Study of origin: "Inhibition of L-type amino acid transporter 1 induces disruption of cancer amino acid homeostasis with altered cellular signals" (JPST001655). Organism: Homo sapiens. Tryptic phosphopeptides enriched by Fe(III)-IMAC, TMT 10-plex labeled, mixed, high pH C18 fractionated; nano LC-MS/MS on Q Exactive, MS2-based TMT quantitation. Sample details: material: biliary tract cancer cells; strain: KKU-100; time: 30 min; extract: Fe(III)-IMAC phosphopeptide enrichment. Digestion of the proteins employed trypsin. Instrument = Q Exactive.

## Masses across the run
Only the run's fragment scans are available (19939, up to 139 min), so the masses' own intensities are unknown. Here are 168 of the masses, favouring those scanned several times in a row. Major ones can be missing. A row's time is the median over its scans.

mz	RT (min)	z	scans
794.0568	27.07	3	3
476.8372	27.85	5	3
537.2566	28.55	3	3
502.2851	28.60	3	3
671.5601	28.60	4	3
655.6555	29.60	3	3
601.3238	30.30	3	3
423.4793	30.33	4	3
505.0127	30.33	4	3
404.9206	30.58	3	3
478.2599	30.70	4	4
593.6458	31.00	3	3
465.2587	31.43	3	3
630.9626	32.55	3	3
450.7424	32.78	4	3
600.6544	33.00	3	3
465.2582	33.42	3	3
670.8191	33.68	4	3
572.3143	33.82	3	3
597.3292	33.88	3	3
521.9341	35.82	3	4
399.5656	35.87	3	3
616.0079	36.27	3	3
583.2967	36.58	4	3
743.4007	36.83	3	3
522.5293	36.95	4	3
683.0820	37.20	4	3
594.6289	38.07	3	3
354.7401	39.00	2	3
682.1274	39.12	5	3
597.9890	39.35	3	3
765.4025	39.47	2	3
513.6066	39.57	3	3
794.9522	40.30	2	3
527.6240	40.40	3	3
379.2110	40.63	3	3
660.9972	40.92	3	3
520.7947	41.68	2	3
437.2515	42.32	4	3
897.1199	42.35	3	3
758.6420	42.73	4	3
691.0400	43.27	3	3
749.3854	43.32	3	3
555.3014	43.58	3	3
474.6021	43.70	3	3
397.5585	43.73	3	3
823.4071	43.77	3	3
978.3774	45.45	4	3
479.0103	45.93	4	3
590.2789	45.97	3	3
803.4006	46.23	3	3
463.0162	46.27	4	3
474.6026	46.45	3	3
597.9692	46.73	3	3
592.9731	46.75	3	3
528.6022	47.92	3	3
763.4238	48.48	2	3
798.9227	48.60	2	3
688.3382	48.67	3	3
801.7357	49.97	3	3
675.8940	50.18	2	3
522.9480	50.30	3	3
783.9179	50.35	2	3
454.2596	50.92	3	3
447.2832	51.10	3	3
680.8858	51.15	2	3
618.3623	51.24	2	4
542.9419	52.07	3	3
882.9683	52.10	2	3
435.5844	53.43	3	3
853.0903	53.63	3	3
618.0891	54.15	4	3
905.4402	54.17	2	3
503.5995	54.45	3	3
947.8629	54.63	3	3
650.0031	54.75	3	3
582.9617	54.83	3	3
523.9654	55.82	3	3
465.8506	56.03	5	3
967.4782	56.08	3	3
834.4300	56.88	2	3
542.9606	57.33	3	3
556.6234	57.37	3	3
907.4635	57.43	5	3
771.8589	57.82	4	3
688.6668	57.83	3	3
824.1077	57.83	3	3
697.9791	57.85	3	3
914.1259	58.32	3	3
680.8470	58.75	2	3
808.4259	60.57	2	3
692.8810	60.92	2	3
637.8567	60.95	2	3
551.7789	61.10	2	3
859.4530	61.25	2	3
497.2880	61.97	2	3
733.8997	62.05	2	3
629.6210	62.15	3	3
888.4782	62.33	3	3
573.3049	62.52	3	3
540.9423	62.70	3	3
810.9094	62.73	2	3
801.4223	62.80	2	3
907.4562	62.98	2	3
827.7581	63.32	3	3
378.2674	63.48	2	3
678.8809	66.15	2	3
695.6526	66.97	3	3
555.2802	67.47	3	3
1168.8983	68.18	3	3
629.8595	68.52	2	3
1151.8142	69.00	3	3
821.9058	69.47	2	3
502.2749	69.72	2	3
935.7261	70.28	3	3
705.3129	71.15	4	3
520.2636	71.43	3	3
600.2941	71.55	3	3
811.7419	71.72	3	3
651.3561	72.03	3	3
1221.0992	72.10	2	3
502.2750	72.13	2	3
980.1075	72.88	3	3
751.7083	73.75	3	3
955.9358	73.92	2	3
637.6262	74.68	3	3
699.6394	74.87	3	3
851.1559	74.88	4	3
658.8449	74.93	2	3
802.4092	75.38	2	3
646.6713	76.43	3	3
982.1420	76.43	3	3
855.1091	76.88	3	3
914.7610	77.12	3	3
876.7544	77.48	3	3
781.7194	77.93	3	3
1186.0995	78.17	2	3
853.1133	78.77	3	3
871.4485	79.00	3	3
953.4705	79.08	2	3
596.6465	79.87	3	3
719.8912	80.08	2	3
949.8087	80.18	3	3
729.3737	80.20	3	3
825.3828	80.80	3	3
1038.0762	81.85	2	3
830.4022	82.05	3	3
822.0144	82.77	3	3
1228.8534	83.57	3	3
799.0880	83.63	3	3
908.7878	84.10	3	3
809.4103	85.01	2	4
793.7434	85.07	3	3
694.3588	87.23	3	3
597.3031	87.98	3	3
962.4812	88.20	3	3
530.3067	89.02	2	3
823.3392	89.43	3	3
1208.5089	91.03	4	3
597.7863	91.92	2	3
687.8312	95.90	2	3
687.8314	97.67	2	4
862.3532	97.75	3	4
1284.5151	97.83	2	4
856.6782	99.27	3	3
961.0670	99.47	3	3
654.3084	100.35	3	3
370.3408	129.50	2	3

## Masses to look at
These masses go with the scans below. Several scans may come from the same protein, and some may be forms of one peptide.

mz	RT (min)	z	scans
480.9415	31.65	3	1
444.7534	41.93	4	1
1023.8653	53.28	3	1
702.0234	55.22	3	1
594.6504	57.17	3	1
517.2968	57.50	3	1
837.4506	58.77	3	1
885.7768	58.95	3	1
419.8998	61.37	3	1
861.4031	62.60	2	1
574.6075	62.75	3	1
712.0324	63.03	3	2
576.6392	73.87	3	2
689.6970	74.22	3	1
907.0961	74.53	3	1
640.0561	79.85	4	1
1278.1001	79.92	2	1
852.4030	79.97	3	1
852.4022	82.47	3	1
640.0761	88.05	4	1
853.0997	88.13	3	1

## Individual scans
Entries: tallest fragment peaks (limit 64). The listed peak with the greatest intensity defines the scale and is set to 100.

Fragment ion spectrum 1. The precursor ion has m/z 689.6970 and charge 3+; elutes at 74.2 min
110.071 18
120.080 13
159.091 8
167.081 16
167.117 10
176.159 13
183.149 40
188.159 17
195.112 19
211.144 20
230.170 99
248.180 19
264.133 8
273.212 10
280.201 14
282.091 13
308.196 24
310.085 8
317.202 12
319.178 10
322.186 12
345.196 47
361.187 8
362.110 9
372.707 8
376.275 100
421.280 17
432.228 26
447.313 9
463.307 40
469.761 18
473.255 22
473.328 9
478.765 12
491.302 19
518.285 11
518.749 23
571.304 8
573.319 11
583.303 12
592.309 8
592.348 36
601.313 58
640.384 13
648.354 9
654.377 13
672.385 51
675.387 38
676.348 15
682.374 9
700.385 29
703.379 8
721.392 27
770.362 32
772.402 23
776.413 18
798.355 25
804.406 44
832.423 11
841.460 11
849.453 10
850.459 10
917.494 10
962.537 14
Peaks accounted for: 376.275 y1 +K[TMT6plex] | 491.302 y2 +D | 592.348 y3 +T | 721.392 y4 +E | 849.453 y5 +Q | 962.537 y6 +L | 317.202 b1 +[TMT6plex]-S | 798.355 b5 | 703.379 y4-H2O | 832.423 y5-NH3 | 473.255 b3-H3PO4 | 601.313 b4-H3PO4 | 700.385 b5-H3PO4 | 770.362 a5 | 308.196 int(PPI) | 421.280 int(PPIL) | 682.374 int(PILQET) | 230.170 cleaved tag | 850.459 y5 M+1
Candidates, best first: {"[TMT6plex]-SS[Phospho]SQVPPILQETDK[TMT6plex]": "90%", "[TMT6plex]-SSS[Phospho]QVPPILQETDK[TMT6plex]": "10%"}
Source protein: Protein LYRIC (MTDH, Q86UE4)

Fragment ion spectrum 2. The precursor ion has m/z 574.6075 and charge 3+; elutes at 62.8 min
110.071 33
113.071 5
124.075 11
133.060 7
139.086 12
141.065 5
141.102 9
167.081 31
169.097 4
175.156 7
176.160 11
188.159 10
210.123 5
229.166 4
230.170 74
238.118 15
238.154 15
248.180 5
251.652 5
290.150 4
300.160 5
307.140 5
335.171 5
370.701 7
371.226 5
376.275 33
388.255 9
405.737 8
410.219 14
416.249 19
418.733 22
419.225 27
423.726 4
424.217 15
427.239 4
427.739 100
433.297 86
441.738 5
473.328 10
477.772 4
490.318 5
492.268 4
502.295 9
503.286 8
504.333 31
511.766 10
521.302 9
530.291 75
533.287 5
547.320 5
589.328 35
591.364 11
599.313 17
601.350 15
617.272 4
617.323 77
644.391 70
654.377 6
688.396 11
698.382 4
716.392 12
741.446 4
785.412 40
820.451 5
Peaks accounted for: 376.275 y1 +K[TMT6plex] | 433.297 y2 +G | 504.333 y3 +A | 416.249 b1 +[TMT6plex]-W | 530.291 b2 +N | 617.323 b3 +S | 716.392 b4 +V | 644.391 y5-H3PO4 | 741.446 y6-H3PO4 | 371.226 y6-H3PO4^2 | 599.313 b3-H2O | 698.382 b4-H2O | 785.412 b5-H3PO4 | 388.255 a1 | 502.295 a2 | 589.328 a3 | 688.396 a4 | 141.102 int(PA-CO) | 169.097 int(PA) | 230.170 cleaved tag
Candidates, best first: {"[TMT6plex]-WNSVS[Phospho]PAS[Phospho]AGK[TMT6plex]": "99%"}
Source protein: Protein LYRIC (MTDH, Q86UE4)

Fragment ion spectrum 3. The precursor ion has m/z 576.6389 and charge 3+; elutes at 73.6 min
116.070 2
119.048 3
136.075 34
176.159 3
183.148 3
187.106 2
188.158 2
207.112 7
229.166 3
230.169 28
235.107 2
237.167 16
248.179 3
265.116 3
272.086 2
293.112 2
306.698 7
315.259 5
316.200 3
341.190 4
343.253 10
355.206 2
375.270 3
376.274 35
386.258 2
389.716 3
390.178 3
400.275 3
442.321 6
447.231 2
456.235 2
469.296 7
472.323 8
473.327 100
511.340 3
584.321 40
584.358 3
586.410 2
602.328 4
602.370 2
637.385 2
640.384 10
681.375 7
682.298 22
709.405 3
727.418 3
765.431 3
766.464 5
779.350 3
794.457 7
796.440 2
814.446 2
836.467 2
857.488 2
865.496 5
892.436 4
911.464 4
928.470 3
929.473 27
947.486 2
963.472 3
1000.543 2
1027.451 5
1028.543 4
Peaks accounted for: 376.274 y1 +K[TMT6plex] | 473.327 y2 +P | 237.167 y2^2 | 602.370 y3 +E | 765.431 y4 +Y | 836.467 y5 +A | 343.253 b1 +[TMT6plex]-I | 400.275 b2 +G | 682.298 b4 +S[Phospho]D | 779.350 b5 +P | 892.436 b6 +L | 963.472 b7 +A | 584.358 y3-H2O | 469.296 b3-H3PO4 | 584.321 b4-H3PO4 | 681.375 b5-H3PO4 | 794.457 b6-H3PO4 | 865.496 b7-H3PO4 | 315.259 a1 | 207.112 int(AY-CO) | 235.107 int(AY) | 265.116 int(YE-CO) | 293.112 int(YE) | 136.075 imm Y | 230.169 cleaved tag
Candidates, best first: {"[TMT6plex]-IGS[Phospho]DPLAYEPK[TMT6plex]": "99%"}
Source protein: Sodium/hydrogen exchanger 1 (SLC9A1, P19634)

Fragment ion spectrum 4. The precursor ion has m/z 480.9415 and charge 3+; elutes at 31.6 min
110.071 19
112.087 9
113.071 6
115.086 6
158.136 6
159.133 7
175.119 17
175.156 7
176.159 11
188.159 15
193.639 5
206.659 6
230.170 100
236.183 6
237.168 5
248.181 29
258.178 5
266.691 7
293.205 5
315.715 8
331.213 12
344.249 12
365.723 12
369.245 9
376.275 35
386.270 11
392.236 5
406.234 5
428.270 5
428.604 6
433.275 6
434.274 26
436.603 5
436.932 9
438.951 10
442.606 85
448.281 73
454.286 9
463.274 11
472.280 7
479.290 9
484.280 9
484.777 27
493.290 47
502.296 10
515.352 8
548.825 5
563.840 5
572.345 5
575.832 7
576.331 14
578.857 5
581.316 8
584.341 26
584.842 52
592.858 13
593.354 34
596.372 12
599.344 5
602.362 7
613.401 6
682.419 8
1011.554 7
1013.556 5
Peaks accounted for: 376.275 y1 +K[TMT6plex] | 266.691 y2^2 +R | 331.213 y3^2 +E | 386.270 b1 +[TMT6plex]-R | 193.639 b1^2 | 613.401 b3 +IN | 515.352 y2-NH3 | 258.178 y2-NH3^2 | 365.723 y4-H3PO4^2 | 479.290 y6-H3PO4^2 | 596.372 b3-NH3 | 682.419 b4-H3PO4 | 406.234 b5-H3PO4^2 | 484.280 b6-H3PO4^2 | 448.281 p-H3PO4^3 | 112.087 imm R-NH3 | 230.170 cleaved tag
Candidates, best first: {"[TMT6plex]-RINS[Phospho]ERK[TMT6plex]": "98%"}
Source protein: E3 ubiquitin-protein ligase CBL (CBL, P22681)

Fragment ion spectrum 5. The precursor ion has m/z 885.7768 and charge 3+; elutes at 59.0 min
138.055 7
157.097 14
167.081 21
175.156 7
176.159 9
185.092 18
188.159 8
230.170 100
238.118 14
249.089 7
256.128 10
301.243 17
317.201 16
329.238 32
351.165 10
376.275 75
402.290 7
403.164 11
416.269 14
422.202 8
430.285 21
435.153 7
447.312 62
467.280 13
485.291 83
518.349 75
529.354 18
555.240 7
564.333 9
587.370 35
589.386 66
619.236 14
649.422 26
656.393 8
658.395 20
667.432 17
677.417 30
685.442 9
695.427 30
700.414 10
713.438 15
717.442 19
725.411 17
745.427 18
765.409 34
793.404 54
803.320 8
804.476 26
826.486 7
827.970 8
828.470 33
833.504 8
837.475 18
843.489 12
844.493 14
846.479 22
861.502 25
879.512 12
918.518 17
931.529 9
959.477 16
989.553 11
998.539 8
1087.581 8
Peaks accounted for: 376.275 y1 +K[TMT6plex] | 447.312 y2 +A | 518.349 y3 +A | 589.386 y4 +A | 717.442 y5 +Q | 804.476 y6 +S | 918.518 y7 +N | 989.553 y8 +A | 329.238 b1 +[TMT6plex]-V | 416.269 b2 +S | 793.404 b5 +S[Phospho]PL | 430.285 y2-NH3 | 700.414 y5-NH3 | 485.291 b3-H3PO4 | 695.427 b5-H3PO4 | 879.512 b7-H3PO4 | 959.477 b7-H2O | 301.243 a1 | 765.409 a5 | 157.097 int(PS-CO) | 167.081 int(PS-H2O) | 185.092 int(PS) | 238.118 int(PSA-H2O) | 249.089 int(M[Oxidation]T) | 256.128 int(PSA) | 403.164 int(PSAM[Oxidation]) | 435.153 int(AM[Oxidation]TD) | 619.236 int(PSAM[Oxidation]TD) | 230.170 cleaved tag
Candidates, best first: {"[TMT6plex]-VSS[Phospho]PLPSPSAM[Oxidation]TDAANSQAAAK[TMT6plex]": "98%"}
Source protein: Transcriptional repressor p66-beta (GATAD2B, Q8WXI9)

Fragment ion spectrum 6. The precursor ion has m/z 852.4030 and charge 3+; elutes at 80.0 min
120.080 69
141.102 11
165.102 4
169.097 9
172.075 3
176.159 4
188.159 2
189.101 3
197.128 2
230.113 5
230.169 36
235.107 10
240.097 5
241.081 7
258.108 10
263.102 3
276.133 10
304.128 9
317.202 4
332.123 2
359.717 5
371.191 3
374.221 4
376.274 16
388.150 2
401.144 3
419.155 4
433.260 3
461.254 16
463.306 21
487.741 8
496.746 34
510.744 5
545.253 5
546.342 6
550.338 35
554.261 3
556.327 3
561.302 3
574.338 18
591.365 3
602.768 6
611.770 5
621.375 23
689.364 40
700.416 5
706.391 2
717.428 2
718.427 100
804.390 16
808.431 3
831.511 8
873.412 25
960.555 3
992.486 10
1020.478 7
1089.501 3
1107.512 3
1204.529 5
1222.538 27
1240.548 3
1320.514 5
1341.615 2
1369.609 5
Peaks accounted for: 376.274 y1 +K[TMT6plex] | 463.306 y2 +S | 550.338 y3 +S | 621.375 y4 +A | 718.427 y5 +P | 359.717 y5^2 | 831.511 y6 +L | 960.555 y7 +E | 317.202 b1 +[TMT6plex]-S | 374.221 b2 +G | 461.254 b3 +S | 574.338 b4 +L | 689.364 b5 +D | 804.390 b6 +D | 1320.514 b10 | 700.416 y5-H2O | 556.327 b4-H2O | 873.412 b7-H3PO4 | 1020.478 b8-H3PO4 | 1107.512 b9-H3PO4 | 1222.538 b10-H3PO4 | 1369.609 b11-H3PO4 | 433.260 a3 | 546.342 a4 | 141.102 int(PA-CO) | 169.097 int(PA) | 230.113 int(QE-CO) | 235.107 int(FS) | 240.097 int(QE-H2O) | 258.108 int(QE) | 263.102 int(DF) | 276.133 int(FQ) | 371.191 int(QEL) | 120.080 imm F | 230.169 cleaved tag
Candidates, best first: {"[TMT6plex]-SGSLDDS[Phospho]FSDFQELPASSK[TMT6plex]": "98%"}
Source protein: Synergin gamma (SYNRG, Q9UMZ2)

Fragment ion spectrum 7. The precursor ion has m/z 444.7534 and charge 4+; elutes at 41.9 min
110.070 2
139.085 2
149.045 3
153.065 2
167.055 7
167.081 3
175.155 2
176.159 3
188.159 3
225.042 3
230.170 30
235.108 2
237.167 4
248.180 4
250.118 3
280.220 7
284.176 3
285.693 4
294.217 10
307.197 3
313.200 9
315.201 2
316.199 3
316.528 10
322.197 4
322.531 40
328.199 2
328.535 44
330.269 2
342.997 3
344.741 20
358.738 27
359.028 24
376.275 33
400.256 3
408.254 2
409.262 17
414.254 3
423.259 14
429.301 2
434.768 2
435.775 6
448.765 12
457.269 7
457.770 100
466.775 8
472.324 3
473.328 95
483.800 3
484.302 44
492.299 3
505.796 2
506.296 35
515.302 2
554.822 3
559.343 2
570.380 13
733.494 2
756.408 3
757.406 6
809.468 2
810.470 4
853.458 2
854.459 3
Peaks accounted for: 376.275 y1 +K[TMT6plex] | 473.328 y2 +P | 237.167 y2^2 | 570.380 y3 +P | 285.693 y3^2 | 294.217 b1^2 +[TMT6plex]-K[TMT6plex] | 358.738 b2^2 +E | 423.259 b3^2 +E | 414.254 b3-H2O^2 | 457.770 b4-H3PO4^2 | 506.296 b5-H3PO4^2 | 554.822 b6-H3PO4^2 | 230.170 cleaved tag
Candidates, best first: {"[TMT6plex]-K[TMT6plex]EES[Phospho]PPPPK[TMT6plex]": "99%"}
Source protein: RNA-binding protein 6 (RBM6, P78332)

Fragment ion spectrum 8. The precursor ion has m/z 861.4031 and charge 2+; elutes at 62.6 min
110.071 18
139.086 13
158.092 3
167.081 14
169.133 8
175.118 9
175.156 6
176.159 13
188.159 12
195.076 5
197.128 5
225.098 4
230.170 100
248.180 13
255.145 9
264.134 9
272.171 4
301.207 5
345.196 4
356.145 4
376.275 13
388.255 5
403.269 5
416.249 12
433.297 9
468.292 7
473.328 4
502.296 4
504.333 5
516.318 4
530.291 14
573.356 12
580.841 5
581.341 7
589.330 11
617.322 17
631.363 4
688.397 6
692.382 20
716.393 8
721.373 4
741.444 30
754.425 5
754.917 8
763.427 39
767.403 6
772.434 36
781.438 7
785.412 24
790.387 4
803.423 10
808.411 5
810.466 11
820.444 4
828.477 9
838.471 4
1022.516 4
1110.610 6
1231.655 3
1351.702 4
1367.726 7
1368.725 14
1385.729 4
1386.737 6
The same neutral mass as scan 2, at another charge and at about the same time. Shared peaks include scan 2's b1, b2, b3, b4, y1, y2 and y3.
Peaks accounted for: 376.275 y1 +K[TMT6plex] | 433.297 y2 +G | 504.333 y3 +A | 416.249 b1 +[TMT6plex]-W | 530.291 b2 +N | 617.322 b3 +S | 716.393 b4 +V | 573.356 y4-H3PO4 | 741.444 y6-H3PO4 | 785.412 b5-H3PO4 | 388.255 a1 | 502.296 a2 | 589.330 a3 | 688.397 a4 | 230.170 cleaved tag
Candidates, best first: {"[TMT6plex]-WNSVS[Phospho]PAS[Phospho]AGK[TMT6plex]": "99%"}
Source protein: Protein LYRIC (MTDH, Q86UE4)

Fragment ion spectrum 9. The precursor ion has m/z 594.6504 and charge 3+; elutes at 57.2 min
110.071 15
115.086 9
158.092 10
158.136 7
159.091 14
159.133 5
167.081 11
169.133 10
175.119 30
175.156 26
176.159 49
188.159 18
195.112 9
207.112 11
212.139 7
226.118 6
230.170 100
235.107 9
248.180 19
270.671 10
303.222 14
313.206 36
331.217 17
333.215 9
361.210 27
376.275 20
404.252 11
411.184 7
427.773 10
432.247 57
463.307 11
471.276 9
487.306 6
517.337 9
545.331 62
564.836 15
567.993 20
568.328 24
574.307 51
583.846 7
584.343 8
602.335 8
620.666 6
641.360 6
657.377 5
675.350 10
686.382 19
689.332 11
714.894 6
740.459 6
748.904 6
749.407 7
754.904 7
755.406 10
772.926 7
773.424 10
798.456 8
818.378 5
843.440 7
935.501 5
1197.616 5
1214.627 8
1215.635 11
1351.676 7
Peaks accounted for: 175.119 y1 +R | 574.307 y4 +WNV | 689.332 y5 +D | 818.378 y6 +E | 686.382 y9^2 +PVK[TMT6plex] | 411.184 b1 +[TMT6plex]-T[Phospho] | 158.092 y1-NH3 | 159.091 imm W | 230.170 cleaved tag
Candidates, best first: {"[TMT6plex]-T[Phospho]PVK[TMT6plex]EDWNVR": "80%"}
Source protein: General transcription factor II-I (GTF2I, P78347), if the peptide is right

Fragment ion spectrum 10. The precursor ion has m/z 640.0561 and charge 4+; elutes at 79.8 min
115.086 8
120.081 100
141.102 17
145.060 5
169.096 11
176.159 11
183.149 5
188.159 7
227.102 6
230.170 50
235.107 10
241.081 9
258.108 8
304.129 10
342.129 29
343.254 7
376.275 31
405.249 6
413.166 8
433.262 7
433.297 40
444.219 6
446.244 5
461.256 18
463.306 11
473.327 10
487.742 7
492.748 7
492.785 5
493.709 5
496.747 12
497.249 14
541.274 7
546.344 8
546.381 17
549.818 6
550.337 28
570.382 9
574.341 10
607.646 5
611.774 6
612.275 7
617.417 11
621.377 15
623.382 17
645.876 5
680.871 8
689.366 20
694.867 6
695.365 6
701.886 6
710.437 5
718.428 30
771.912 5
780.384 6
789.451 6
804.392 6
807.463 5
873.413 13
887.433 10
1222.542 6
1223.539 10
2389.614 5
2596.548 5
Peaks accounted for: 376.275 y1 +K[TMT6plex] | 463.306 y2 +S | 550.337 y3 +S | 621.377 y4 +A | 718.428 y5 +P | 461.256 b3 +[TMT6plex]-SGS | 574.341 b4 +L | 689.366 b5 +D | 804.392 b6 +D | 873.413 b7-H3PO4 | 1222.542 b10-H3PO4 | 433.262 a3 | 546.344 a4 | 120.081 imm F | 230.170 cleaved tag | 1223.539 b10-H3PO4 M+1
Candidates, best first: {"[TMT6plex]-SGSLDDS[Phospho]FSDFQELPASSK[TMT6plex] at M+2": "65%", "[TMT6plex]-SGSLDDSFS[Phospho]DFQELPASSK[TMT6plex] at M+2": "35%"}
Source protein: Synergin gamma (SYNRG, Q9UMZ2)

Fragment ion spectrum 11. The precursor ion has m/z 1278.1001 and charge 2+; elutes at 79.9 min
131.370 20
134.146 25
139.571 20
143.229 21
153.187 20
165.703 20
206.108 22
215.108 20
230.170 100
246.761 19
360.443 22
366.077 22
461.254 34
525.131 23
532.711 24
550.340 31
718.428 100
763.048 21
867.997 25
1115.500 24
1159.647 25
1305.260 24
Peaks accounted for: 550.340 y3 +SSK[TMT6plex] | 718.428 y5 +PA | 461.254 b3 +[TMT6plex]-SGS | 230.170 cleaved tag
Candidates, best first: {"[TMT6plex]-SGSLDDS[Phospho]FSDFQELPASSK[TMT6plex]": "30%", "[TMT6plex]-SGSLDDSFS[Phospho]DFQELPASSK[TMT6plex]": "20%", "[TMT6plex]-S[Phospho]GSLDDSFSDFQELPASSK[TMT6plex]": "5%"}
Source protein: Synergin gamma (SYNRG, Q9UMZ2), if the peptide is right

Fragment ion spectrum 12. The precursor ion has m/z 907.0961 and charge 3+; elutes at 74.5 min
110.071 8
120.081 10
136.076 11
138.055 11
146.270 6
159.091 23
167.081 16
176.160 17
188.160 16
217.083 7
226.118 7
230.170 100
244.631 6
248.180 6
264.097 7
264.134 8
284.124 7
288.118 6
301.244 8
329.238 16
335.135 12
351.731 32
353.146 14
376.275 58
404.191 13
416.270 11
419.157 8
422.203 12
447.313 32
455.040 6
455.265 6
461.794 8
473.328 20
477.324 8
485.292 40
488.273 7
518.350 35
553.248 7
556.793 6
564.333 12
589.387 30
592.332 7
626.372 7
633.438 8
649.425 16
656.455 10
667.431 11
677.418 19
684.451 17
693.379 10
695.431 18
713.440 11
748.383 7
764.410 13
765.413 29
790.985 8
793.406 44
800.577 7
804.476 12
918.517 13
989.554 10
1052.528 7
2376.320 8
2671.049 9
Against scan 5, this peptide measures about 63.96 Da heavier. Recurring here: scan 5's b5, y1, y2, y3, y4, y6, y7 and y8.
Peaks accounted for: 376.275 y1 +K[TMT6plex] | 447.313 y2 +A | 518.350 y3 +A | 589.387 y4 +A | 804.476 y6 +SQ | 918.517 y7 +N | 989.554 y8 +A | 329.238 b1 +[TMT6plex]-V | 416.270 b2 +S | 793.406 b5 +S[Phospho]PL | 485.292 b3-H3PO4 | 695.431 b5-H3PO4 | 301.244 a1 | 765.413 a5 | 288.118 int(TDA) | 419.157 int(AMTD) | 230.170 cleaved tag
Candidates, best first: {"[TMT6plex]-VSS[Phospho]PLPS[Phospho]PSAMTDAANSQAAAK[TMT6plex]": "80%", "[TMT6plex]-VSS[Phospho]PLPSPS[Phospho]AMTDAANSQAAAK[TMT6plex]": "10%", "[TMT6plex]-VSS[Phospho]PLPSPSAMT[Phospho]DAANSQAAAK[TMT6plex]": "5%"}
Source protein: Transcriptional repressor p66-beta (GATAD2B, Q8WXI9)

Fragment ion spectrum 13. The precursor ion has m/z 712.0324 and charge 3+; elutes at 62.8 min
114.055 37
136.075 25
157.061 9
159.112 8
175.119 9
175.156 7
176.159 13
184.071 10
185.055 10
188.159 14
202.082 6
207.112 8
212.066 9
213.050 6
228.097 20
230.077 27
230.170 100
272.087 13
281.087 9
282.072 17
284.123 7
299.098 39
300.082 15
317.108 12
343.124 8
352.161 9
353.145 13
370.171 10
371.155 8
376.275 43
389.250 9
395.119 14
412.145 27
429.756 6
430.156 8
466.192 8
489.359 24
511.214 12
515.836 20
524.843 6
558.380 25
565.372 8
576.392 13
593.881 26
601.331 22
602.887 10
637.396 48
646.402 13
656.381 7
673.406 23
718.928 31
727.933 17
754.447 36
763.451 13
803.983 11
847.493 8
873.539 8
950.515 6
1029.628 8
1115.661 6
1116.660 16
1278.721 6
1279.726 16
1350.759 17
Peaks accounted for: none made
Candidates, best first: no reliable match

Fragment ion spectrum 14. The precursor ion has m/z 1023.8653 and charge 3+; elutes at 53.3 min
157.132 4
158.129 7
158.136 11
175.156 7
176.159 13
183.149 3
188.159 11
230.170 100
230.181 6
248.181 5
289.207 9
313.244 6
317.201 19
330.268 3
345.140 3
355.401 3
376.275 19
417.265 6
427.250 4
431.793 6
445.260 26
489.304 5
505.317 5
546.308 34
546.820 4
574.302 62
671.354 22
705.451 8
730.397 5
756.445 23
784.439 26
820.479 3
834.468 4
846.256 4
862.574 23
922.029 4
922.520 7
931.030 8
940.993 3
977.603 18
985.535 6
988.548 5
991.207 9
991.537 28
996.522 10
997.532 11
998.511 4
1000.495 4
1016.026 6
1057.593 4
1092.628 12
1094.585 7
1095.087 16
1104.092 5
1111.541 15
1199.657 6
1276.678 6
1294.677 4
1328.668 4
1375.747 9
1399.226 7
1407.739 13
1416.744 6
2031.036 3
Peaks accounted for: 376.275 y1 +K[TMT6plex] | 505.317 y2 +E | 862.574 y3 +K[TMT6plex] | 431.793 y3^2 | 977.603 y4 +D | 489.304 y4^2 | 1092.628 y5 +D | 546.820 y5^2 | 317.201 b1 +[TMT6plex]-S | 445.260 b2 +Q | 574.302 b3 +E | 671.354 b4 +P | 784.439 b5 +I | 996.522 b7 +PD | 1111.541 b8 +D | 1276.678 y7-H3PO4 | 1375.747 y8-H3PO4 | 931.030 y10-H3PO4^2 | 988.548 y11-H3PO4^2 | 1094.585 y13-H3PO4^2 | 1199.657 y15-H3PO4^2 | 427.250 b2-H2O | 289.207 a1 | 417.265 a2 | 546.308 a3 | 756.445 a5 | 991.207 p-H3PO4^3 | 230.170 cleaved tag | 991.537 p-H3PO4^3 M+1 | 997.532 b7 M+1 | 1095.087 y13-H3PO4^2 M+1
Candidates, best first: {"[TMT6plex]-SQEPIPDDQK[TMT6plex]VS[Phospho]DDDK[TMT6plex]EK[TMT6plex]": "99%"}
Source protein: Protein LYRIC (MTDH, Q86UE4)

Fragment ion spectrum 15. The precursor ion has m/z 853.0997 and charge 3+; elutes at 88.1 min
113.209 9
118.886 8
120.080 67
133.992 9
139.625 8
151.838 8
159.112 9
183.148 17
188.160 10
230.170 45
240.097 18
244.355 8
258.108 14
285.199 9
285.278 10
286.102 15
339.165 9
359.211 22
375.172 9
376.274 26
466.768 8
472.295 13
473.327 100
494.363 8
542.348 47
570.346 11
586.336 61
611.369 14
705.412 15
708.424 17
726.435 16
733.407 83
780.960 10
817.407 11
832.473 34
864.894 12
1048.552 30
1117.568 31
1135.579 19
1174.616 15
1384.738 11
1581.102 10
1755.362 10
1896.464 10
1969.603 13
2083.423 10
Peaks accounted for: 376.274 y1 +K[TMT6plex] | 473.327 y2 +P | 359.211 b1 +[TMT6plex]-E | 472.295 b2 +L | 586.336 b3 +N | 733.407 b4 +F | 832.473 b5 +V | 1048.552 b7 +TD | 1135.579 b8 +S | 542.348 y3-H3PO4 | 726.435 y5-H3PO4 | 1117.568 b8-H2O | 705.412 a4 | 240.097 int(EQ-H2O) | 258.108 int(EQ) | 120.080 imm F | 230.170 cleaved tag
Candidates, best first: {"[TMT6plex]-ELNFVTDSVEQELPSS[Phospho]PK[TMT6plex]": "95%"}
Source protein: Centrosomal protein of 76 kDa (CEP76, Q8TAP6)

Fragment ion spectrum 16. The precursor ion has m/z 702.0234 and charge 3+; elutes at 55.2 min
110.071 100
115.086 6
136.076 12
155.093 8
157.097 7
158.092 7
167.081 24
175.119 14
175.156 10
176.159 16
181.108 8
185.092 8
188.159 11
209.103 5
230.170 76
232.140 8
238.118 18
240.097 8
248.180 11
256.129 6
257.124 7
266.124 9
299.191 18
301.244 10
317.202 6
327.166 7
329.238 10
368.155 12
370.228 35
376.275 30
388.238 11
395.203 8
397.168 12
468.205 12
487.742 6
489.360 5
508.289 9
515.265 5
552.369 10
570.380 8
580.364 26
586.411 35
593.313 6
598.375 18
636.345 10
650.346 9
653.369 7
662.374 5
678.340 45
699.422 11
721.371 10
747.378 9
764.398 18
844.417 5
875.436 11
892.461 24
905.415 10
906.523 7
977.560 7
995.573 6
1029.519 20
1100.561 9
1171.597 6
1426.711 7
Peaks accounted for: 175.119 y1 +R | 232.140 y2 +G | 395.203 y3 +Y | 508.289 y4 +L | 636.345 y5 +Q | 764.398 y6 +Q | 892.461 y7 +Q | 1029.519 y8 +H | 515.265 y8^2 | 1100.561 y9 +A | 1171.597 y10 +A | 1426.711 y13 +PSA | 397.168 b1 +[TMT6plex]-S[Phospho] | 468.205 b2 +A | 678.340 b4 +PL | 158.092 y1-NH3 | 747.378 y6-NH3 | 875.436 y7-NH3 | 370.228 b2-H3PO4 | 580.364 b4-H3PO4 | 844.417 b6-H2O | 906.523 b8-H3PO4 | 977.560 b9-H3PO4 | 650.346 a4 | 157.097 int(PS-CO) | 167.081 int(PS-H2O) | 181.108 int(AH-CO) | 185.092 int(PS) | 209.103 int(AH) | 238.118 int(PSA-H2O) | 256.129 int(PSA) | 257.124 int(QQ) | 266.124 int(HQ) | 327.166 int(PSAA) | 110.071 imm H | 136.076 imm Y | 230.170 cleaved tag
Candidates, best first: {"[TMT6plex]-S[Phospho]APLPSAAAHQQQLYGR": "99%"}
Source protein: Histone acetyltransferase KAT6A (KAT6A, Q92794)

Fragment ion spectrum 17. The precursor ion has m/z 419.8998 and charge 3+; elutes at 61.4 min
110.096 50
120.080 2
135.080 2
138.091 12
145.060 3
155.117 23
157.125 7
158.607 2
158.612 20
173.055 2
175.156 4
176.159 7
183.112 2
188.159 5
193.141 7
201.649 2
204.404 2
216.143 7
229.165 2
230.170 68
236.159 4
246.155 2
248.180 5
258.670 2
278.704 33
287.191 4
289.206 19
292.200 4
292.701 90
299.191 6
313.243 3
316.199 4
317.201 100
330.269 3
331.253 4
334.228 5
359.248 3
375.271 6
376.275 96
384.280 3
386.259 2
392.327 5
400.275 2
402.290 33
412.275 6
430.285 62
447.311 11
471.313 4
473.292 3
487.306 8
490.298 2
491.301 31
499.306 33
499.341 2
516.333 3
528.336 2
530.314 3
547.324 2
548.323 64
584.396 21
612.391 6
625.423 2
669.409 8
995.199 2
Peaks accounted for: 376.275 y1 +K[TMT6plex] | 491.301 y2 +D | 246.155 y2^2 | 548.323 y3 +G | 317.201 b1 +[TMT6plex]-S | 430.285 b2 +L | 359.248 y1-NH3 | 473.292 y2-H2O | 530.314 y3-H2O | 412.275 b2-H2O | 499.306 b3-H3PO4 | 612.391 b4-H3PO4 | 669.409 b5-H3PO4 | 289.206 a1 | 402.290 a2 | 145.060 int(GD-CO) | 173.055 int(GD) | 230.170 cleaved tag
Candidates, best first: {"[TMT6plex]-SLS[Phospho]LGDK[TMT6plex]": "99%"}
Source protein: Synergin gamma (SYNRG, Q9UMZ2)

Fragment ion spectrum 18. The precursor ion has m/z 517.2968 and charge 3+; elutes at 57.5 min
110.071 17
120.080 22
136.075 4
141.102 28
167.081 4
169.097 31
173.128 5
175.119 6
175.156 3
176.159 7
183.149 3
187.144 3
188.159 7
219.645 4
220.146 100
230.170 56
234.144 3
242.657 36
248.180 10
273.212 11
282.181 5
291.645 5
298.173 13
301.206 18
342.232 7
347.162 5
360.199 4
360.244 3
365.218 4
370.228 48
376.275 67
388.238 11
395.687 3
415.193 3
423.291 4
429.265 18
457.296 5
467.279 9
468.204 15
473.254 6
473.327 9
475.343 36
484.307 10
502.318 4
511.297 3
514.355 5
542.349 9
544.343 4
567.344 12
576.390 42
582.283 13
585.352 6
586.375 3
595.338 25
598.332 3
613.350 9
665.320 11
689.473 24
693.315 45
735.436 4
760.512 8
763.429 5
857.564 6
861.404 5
Peaks accounted for: 376.275 y1 +K[TMT6plex] | 475.343 y2 +V | 576.390 y3 +T | 689.473 y4 +L | 760.512 y5 +A | 857.564 y6 +P | 301.206 b1 +[TMT6plex]-A | 468.204 b2 +S[Phospho] | 693.315 b4 +PQ | 861.404 b6 +PA | 484.307 y7-H2O^2 | 370.228 b2-H3PO4 | 467.279 b3-H3PO4 | 595.338 b4-H3PO4 | 763.429 b6-H3PO4 | 273.212 a1 | 665.320 a4 | 141.102 int(PA-CO) | 169.097 int(PA) | 282.181 int(PAL) | 230.170 cleaved tag
Candidates, best first: {"[TMT6plex]-AS[Phospho]PQPALTVK[TMT6plex]": "99%"}
Source protein: Uncharacterized protein C19orf47 (C19orf47, Q8N9M1)

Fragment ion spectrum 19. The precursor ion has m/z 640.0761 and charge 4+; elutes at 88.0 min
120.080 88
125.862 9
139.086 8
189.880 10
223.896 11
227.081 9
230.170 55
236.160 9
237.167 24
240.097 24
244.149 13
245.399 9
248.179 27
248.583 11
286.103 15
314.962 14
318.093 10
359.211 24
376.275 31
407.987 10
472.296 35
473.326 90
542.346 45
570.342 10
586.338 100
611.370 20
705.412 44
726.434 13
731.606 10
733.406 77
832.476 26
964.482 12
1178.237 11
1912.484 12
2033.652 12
The same neutral mass as scan 15, in a different charge state and at about the same time. Shared peaks include scan 15's b1, b2, b3, b4, b5, y1 and y2.
Peaks accounted for: 376.275 y1 +K[TMT6plex] | 473.326 y2 +P | 237.167 y2^2 | 359.211 b1 +[TMT6plex]-E | 472.296 b2 +L | 586.338 b3 +N | 733.406 b4 +F | 832.476 b5 +V | 542.346 y3-H3PO4 | 726.434 y5-H3PO4 | 705.412 a4 | 120.080 imm F | 230.170 cleaved tag
Candidates, best first: {"[TMT6plex]-ELNFVTDSVEQELPSS[Phospho]PK[TMT6plex]": "95%"}
Source protein: Centrosomal protein of 76 kDa (CEP76, Q8TAP6)

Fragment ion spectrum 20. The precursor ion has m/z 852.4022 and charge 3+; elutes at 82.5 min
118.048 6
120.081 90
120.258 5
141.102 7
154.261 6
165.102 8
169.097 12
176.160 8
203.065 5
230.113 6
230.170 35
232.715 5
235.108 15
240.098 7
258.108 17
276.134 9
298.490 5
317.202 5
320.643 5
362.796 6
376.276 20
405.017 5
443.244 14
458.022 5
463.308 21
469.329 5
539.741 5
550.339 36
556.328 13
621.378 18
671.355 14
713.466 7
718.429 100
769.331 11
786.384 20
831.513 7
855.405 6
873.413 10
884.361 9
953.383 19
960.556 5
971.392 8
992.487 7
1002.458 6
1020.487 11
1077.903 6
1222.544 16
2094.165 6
The same precursor as scan 6, but 2 min later. A modification may sit on another residue here, which would move the fragments between the two sites. Recurring here: that scan's b1, y1, y2, y3, y4, y5, y6 and y7.
Peaks accounted for: 376.276 y1 +K[TMT6plex] | 463.308 y2 +S | 550.339 y3 +S | 621.378 y4 +A | 718.429 y5 +P | 831.513 y6 +L | 960.556 y7 +E | 317.202 b1 +[TMT6plex]-S | 769.331 b5 | 884.361 b6 +D | 971.392 b7 +S | 443.244 b3-H3PO4 | 556.328 b4-H3PO4 | 671.355 b5-H3PO4 | 786.384 b6-H3PO4 | 873.413 b7-H3PO4 | 953.383 b7-H2O | 1020.487 b8-H3PO4 | 1222.544 b10-H3PO4 | 141.102 int(PA-CO) | 169.097 int(PA) | 203.065 int(DS) | 230.113 int(QE-CO) | 235.108 int(SF) | 240.098 int(QE-H2O) | 258.108 int(QE) | 276.134 int(FQ) | 120.081 imm F | 230.170 cleaved tag
Candidates, best first: {"[TMT6plex]-SGS[Phospho]LDDSFSDFQELPASSK[TMT6plex]": "98%"}
Source protein: Synergin gamma (SYNRG, Q9UMZ2)

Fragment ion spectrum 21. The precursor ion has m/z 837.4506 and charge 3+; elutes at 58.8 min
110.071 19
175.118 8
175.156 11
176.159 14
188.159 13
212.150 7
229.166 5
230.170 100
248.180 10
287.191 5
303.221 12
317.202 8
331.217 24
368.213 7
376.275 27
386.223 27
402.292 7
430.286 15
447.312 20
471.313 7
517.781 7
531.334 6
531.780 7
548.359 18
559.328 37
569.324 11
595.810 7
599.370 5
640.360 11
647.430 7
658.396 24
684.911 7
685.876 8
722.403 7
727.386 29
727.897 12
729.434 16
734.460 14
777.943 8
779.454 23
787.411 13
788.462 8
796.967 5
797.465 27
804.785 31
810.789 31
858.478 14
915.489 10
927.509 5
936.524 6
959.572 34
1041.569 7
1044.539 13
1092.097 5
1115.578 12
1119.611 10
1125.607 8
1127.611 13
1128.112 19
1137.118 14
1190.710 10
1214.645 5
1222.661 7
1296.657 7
Peaks accounted for: 376.275 y1 +K[TMT6plex] | 447.312 y2 +A | 548.359 y3 +T | 647.430 y4 +V | 734.460 y5 +S | 959.572 y7 +PQ | 331.217 b1 +[TMT6plex]-T | 430.286 b2 +V | 559.328 b3 +E | 658.396 b4 +V | 729.434 b5 +A | 858.478 b6 +E | 915.489 b7 +G | 1044.539 b8 +E | 1115.578 b9 +A | 1214.645 b10 +V | 685.876 b11^2 +R | 684.911 y11-H3PO4^2 | 777.943 y13-H3PO4^2 | 927.509 y16-H3PO4^2 | 1041.569 y18-H3PO4^2 | 303.221 a1 | 402.292 a2 | 531.334 a3 | 804.785 p-H3PO4^3 | 230.170 cleaved tag
Candidates, best first: {"[TMT6plex]-TVEVAEGEAVRT[Phospho]PQSVTAK[TMT6plex]": "99%"}
Source protein: Protein LYRIC (MTDH, Q86UE4)

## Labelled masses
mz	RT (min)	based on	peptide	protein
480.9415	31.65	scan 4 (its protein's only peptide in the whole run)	[TMT6plex]-RINS[Phospho]ERK[TMT6plex]	CBL (rests on one peptide)
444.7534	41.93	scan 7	[TMT6plex]-K[TMT6plex]EES[Phospho]PPPPK[TMT6plex]	RBM6
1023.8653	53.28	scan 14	[TMT6plex]-SQEPIPDDQK[TMT6plex]VS[Phospho]DDDK[TMT6plex]EK[TMT6plex]	MTDH
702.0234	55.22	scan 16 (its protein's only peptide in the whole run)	[TMT6plex]-S[Phospho]APLPSAAAHQQQLYGR	KAT6A (rests on one peptide)
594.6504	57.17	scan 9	[TMT6plex]-T[Phospho]PVK[TMT6plex]EDWNVR (uncertain)	GTF2I, if the peptide is right
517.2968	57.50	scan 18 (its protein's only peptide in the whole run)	[TMT6plex]-AS[Phospho]PQPALTVK[TMT6plex]	C19orf47 (rests on one peptide)
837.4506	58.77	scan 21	[TMT6plex]-TVEVAEGEAVRT[Phospho]PQSVTAK[TMT6plex]	MTDH
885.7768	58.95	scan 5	[TMT6plex]-VSS[Phospho]PLPSPSAM[Oxidation]TDAANSQAAAK[TMT6plex]	GATAD2B
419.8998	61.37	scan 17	[TMT6plex]-SLS[Phospho]LGDK[TMT6plex]	SYNRG
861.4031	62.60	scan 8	[TMT6plex]-WNSVS[Phospho]PAS[Phospho]AGK[TMT6plex]	MTDH
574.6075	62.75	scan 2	[TMT6plex]-WNSVS[Phospho]PAS[Phospho]AGK[TMT6plex]	MTDH
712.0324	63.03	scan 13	unassigned	-
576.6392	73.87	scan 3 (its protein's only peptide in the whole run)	[TMT6plex]-IGS[Phospho]DPLAYEPK[TMT6plex]	SLC9A1 (rests on one peptide)
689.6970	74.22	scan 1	[TMT6plex]-SS[Phospho]SQVPPILQETDK[TMT6plex] (site uncertain)	MTDH
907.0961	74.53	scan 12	[TMT6plex]-VSS[Phospho]PLPS[Phospho]PSAMTDAANSQAAAK[TMT6plex] (site uncertain)	GATAD2B
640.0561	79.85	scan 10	[TMT6plex]-SGSLDDS[Phospho]FSDFQELPASSK[TMT6plex] at M+2 (site uncertain)	SYNRG
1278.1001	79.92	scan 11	[TMT6plex]-SGSLDDS[Phospho]FSDFQELPASSK[TMT6plex] (only a guess)	SYNRG, if the peptide is right
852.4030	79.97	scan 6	[TMT6plex]-SGSLDDS[Phospho]FSDFQELPASSK[TMT6plex]	SYNRG
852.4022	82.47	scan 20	[TMT6plex]-SGS[Phospho]LDDSFSDFQELPASSK[TMT6plex]	SYNRG
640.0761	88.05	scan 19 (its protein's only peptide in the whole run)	[TMT6plex]-ELNFVTDSVEQELPSS[Phospho]PK[TMT6plex]	CEP76 (rests on one peptide)
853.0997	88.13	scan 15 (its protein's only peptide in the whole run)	[TMT6plex]-ELNFVTDSVEQELPSS[Phospho]PK[TMT6plex]	CEP76 (rests on one peptide)

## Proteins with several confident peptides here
- Scans 1, 2, 8, 14 and 21: 4 peptides of Protein LYRIC (MTDH, Q86UE4). These scans cover residues 132-150, 304-314, 415-432 and 532-545 of its 582 residues.
- Scans 6, 10, 17 and 20: 2 peptides of Synergin gamma (SYNRG, Q9UMZ2). These scans cover residues 467-485 and 1073-1079 of its 1314 residues. Scan 11 may belong here too.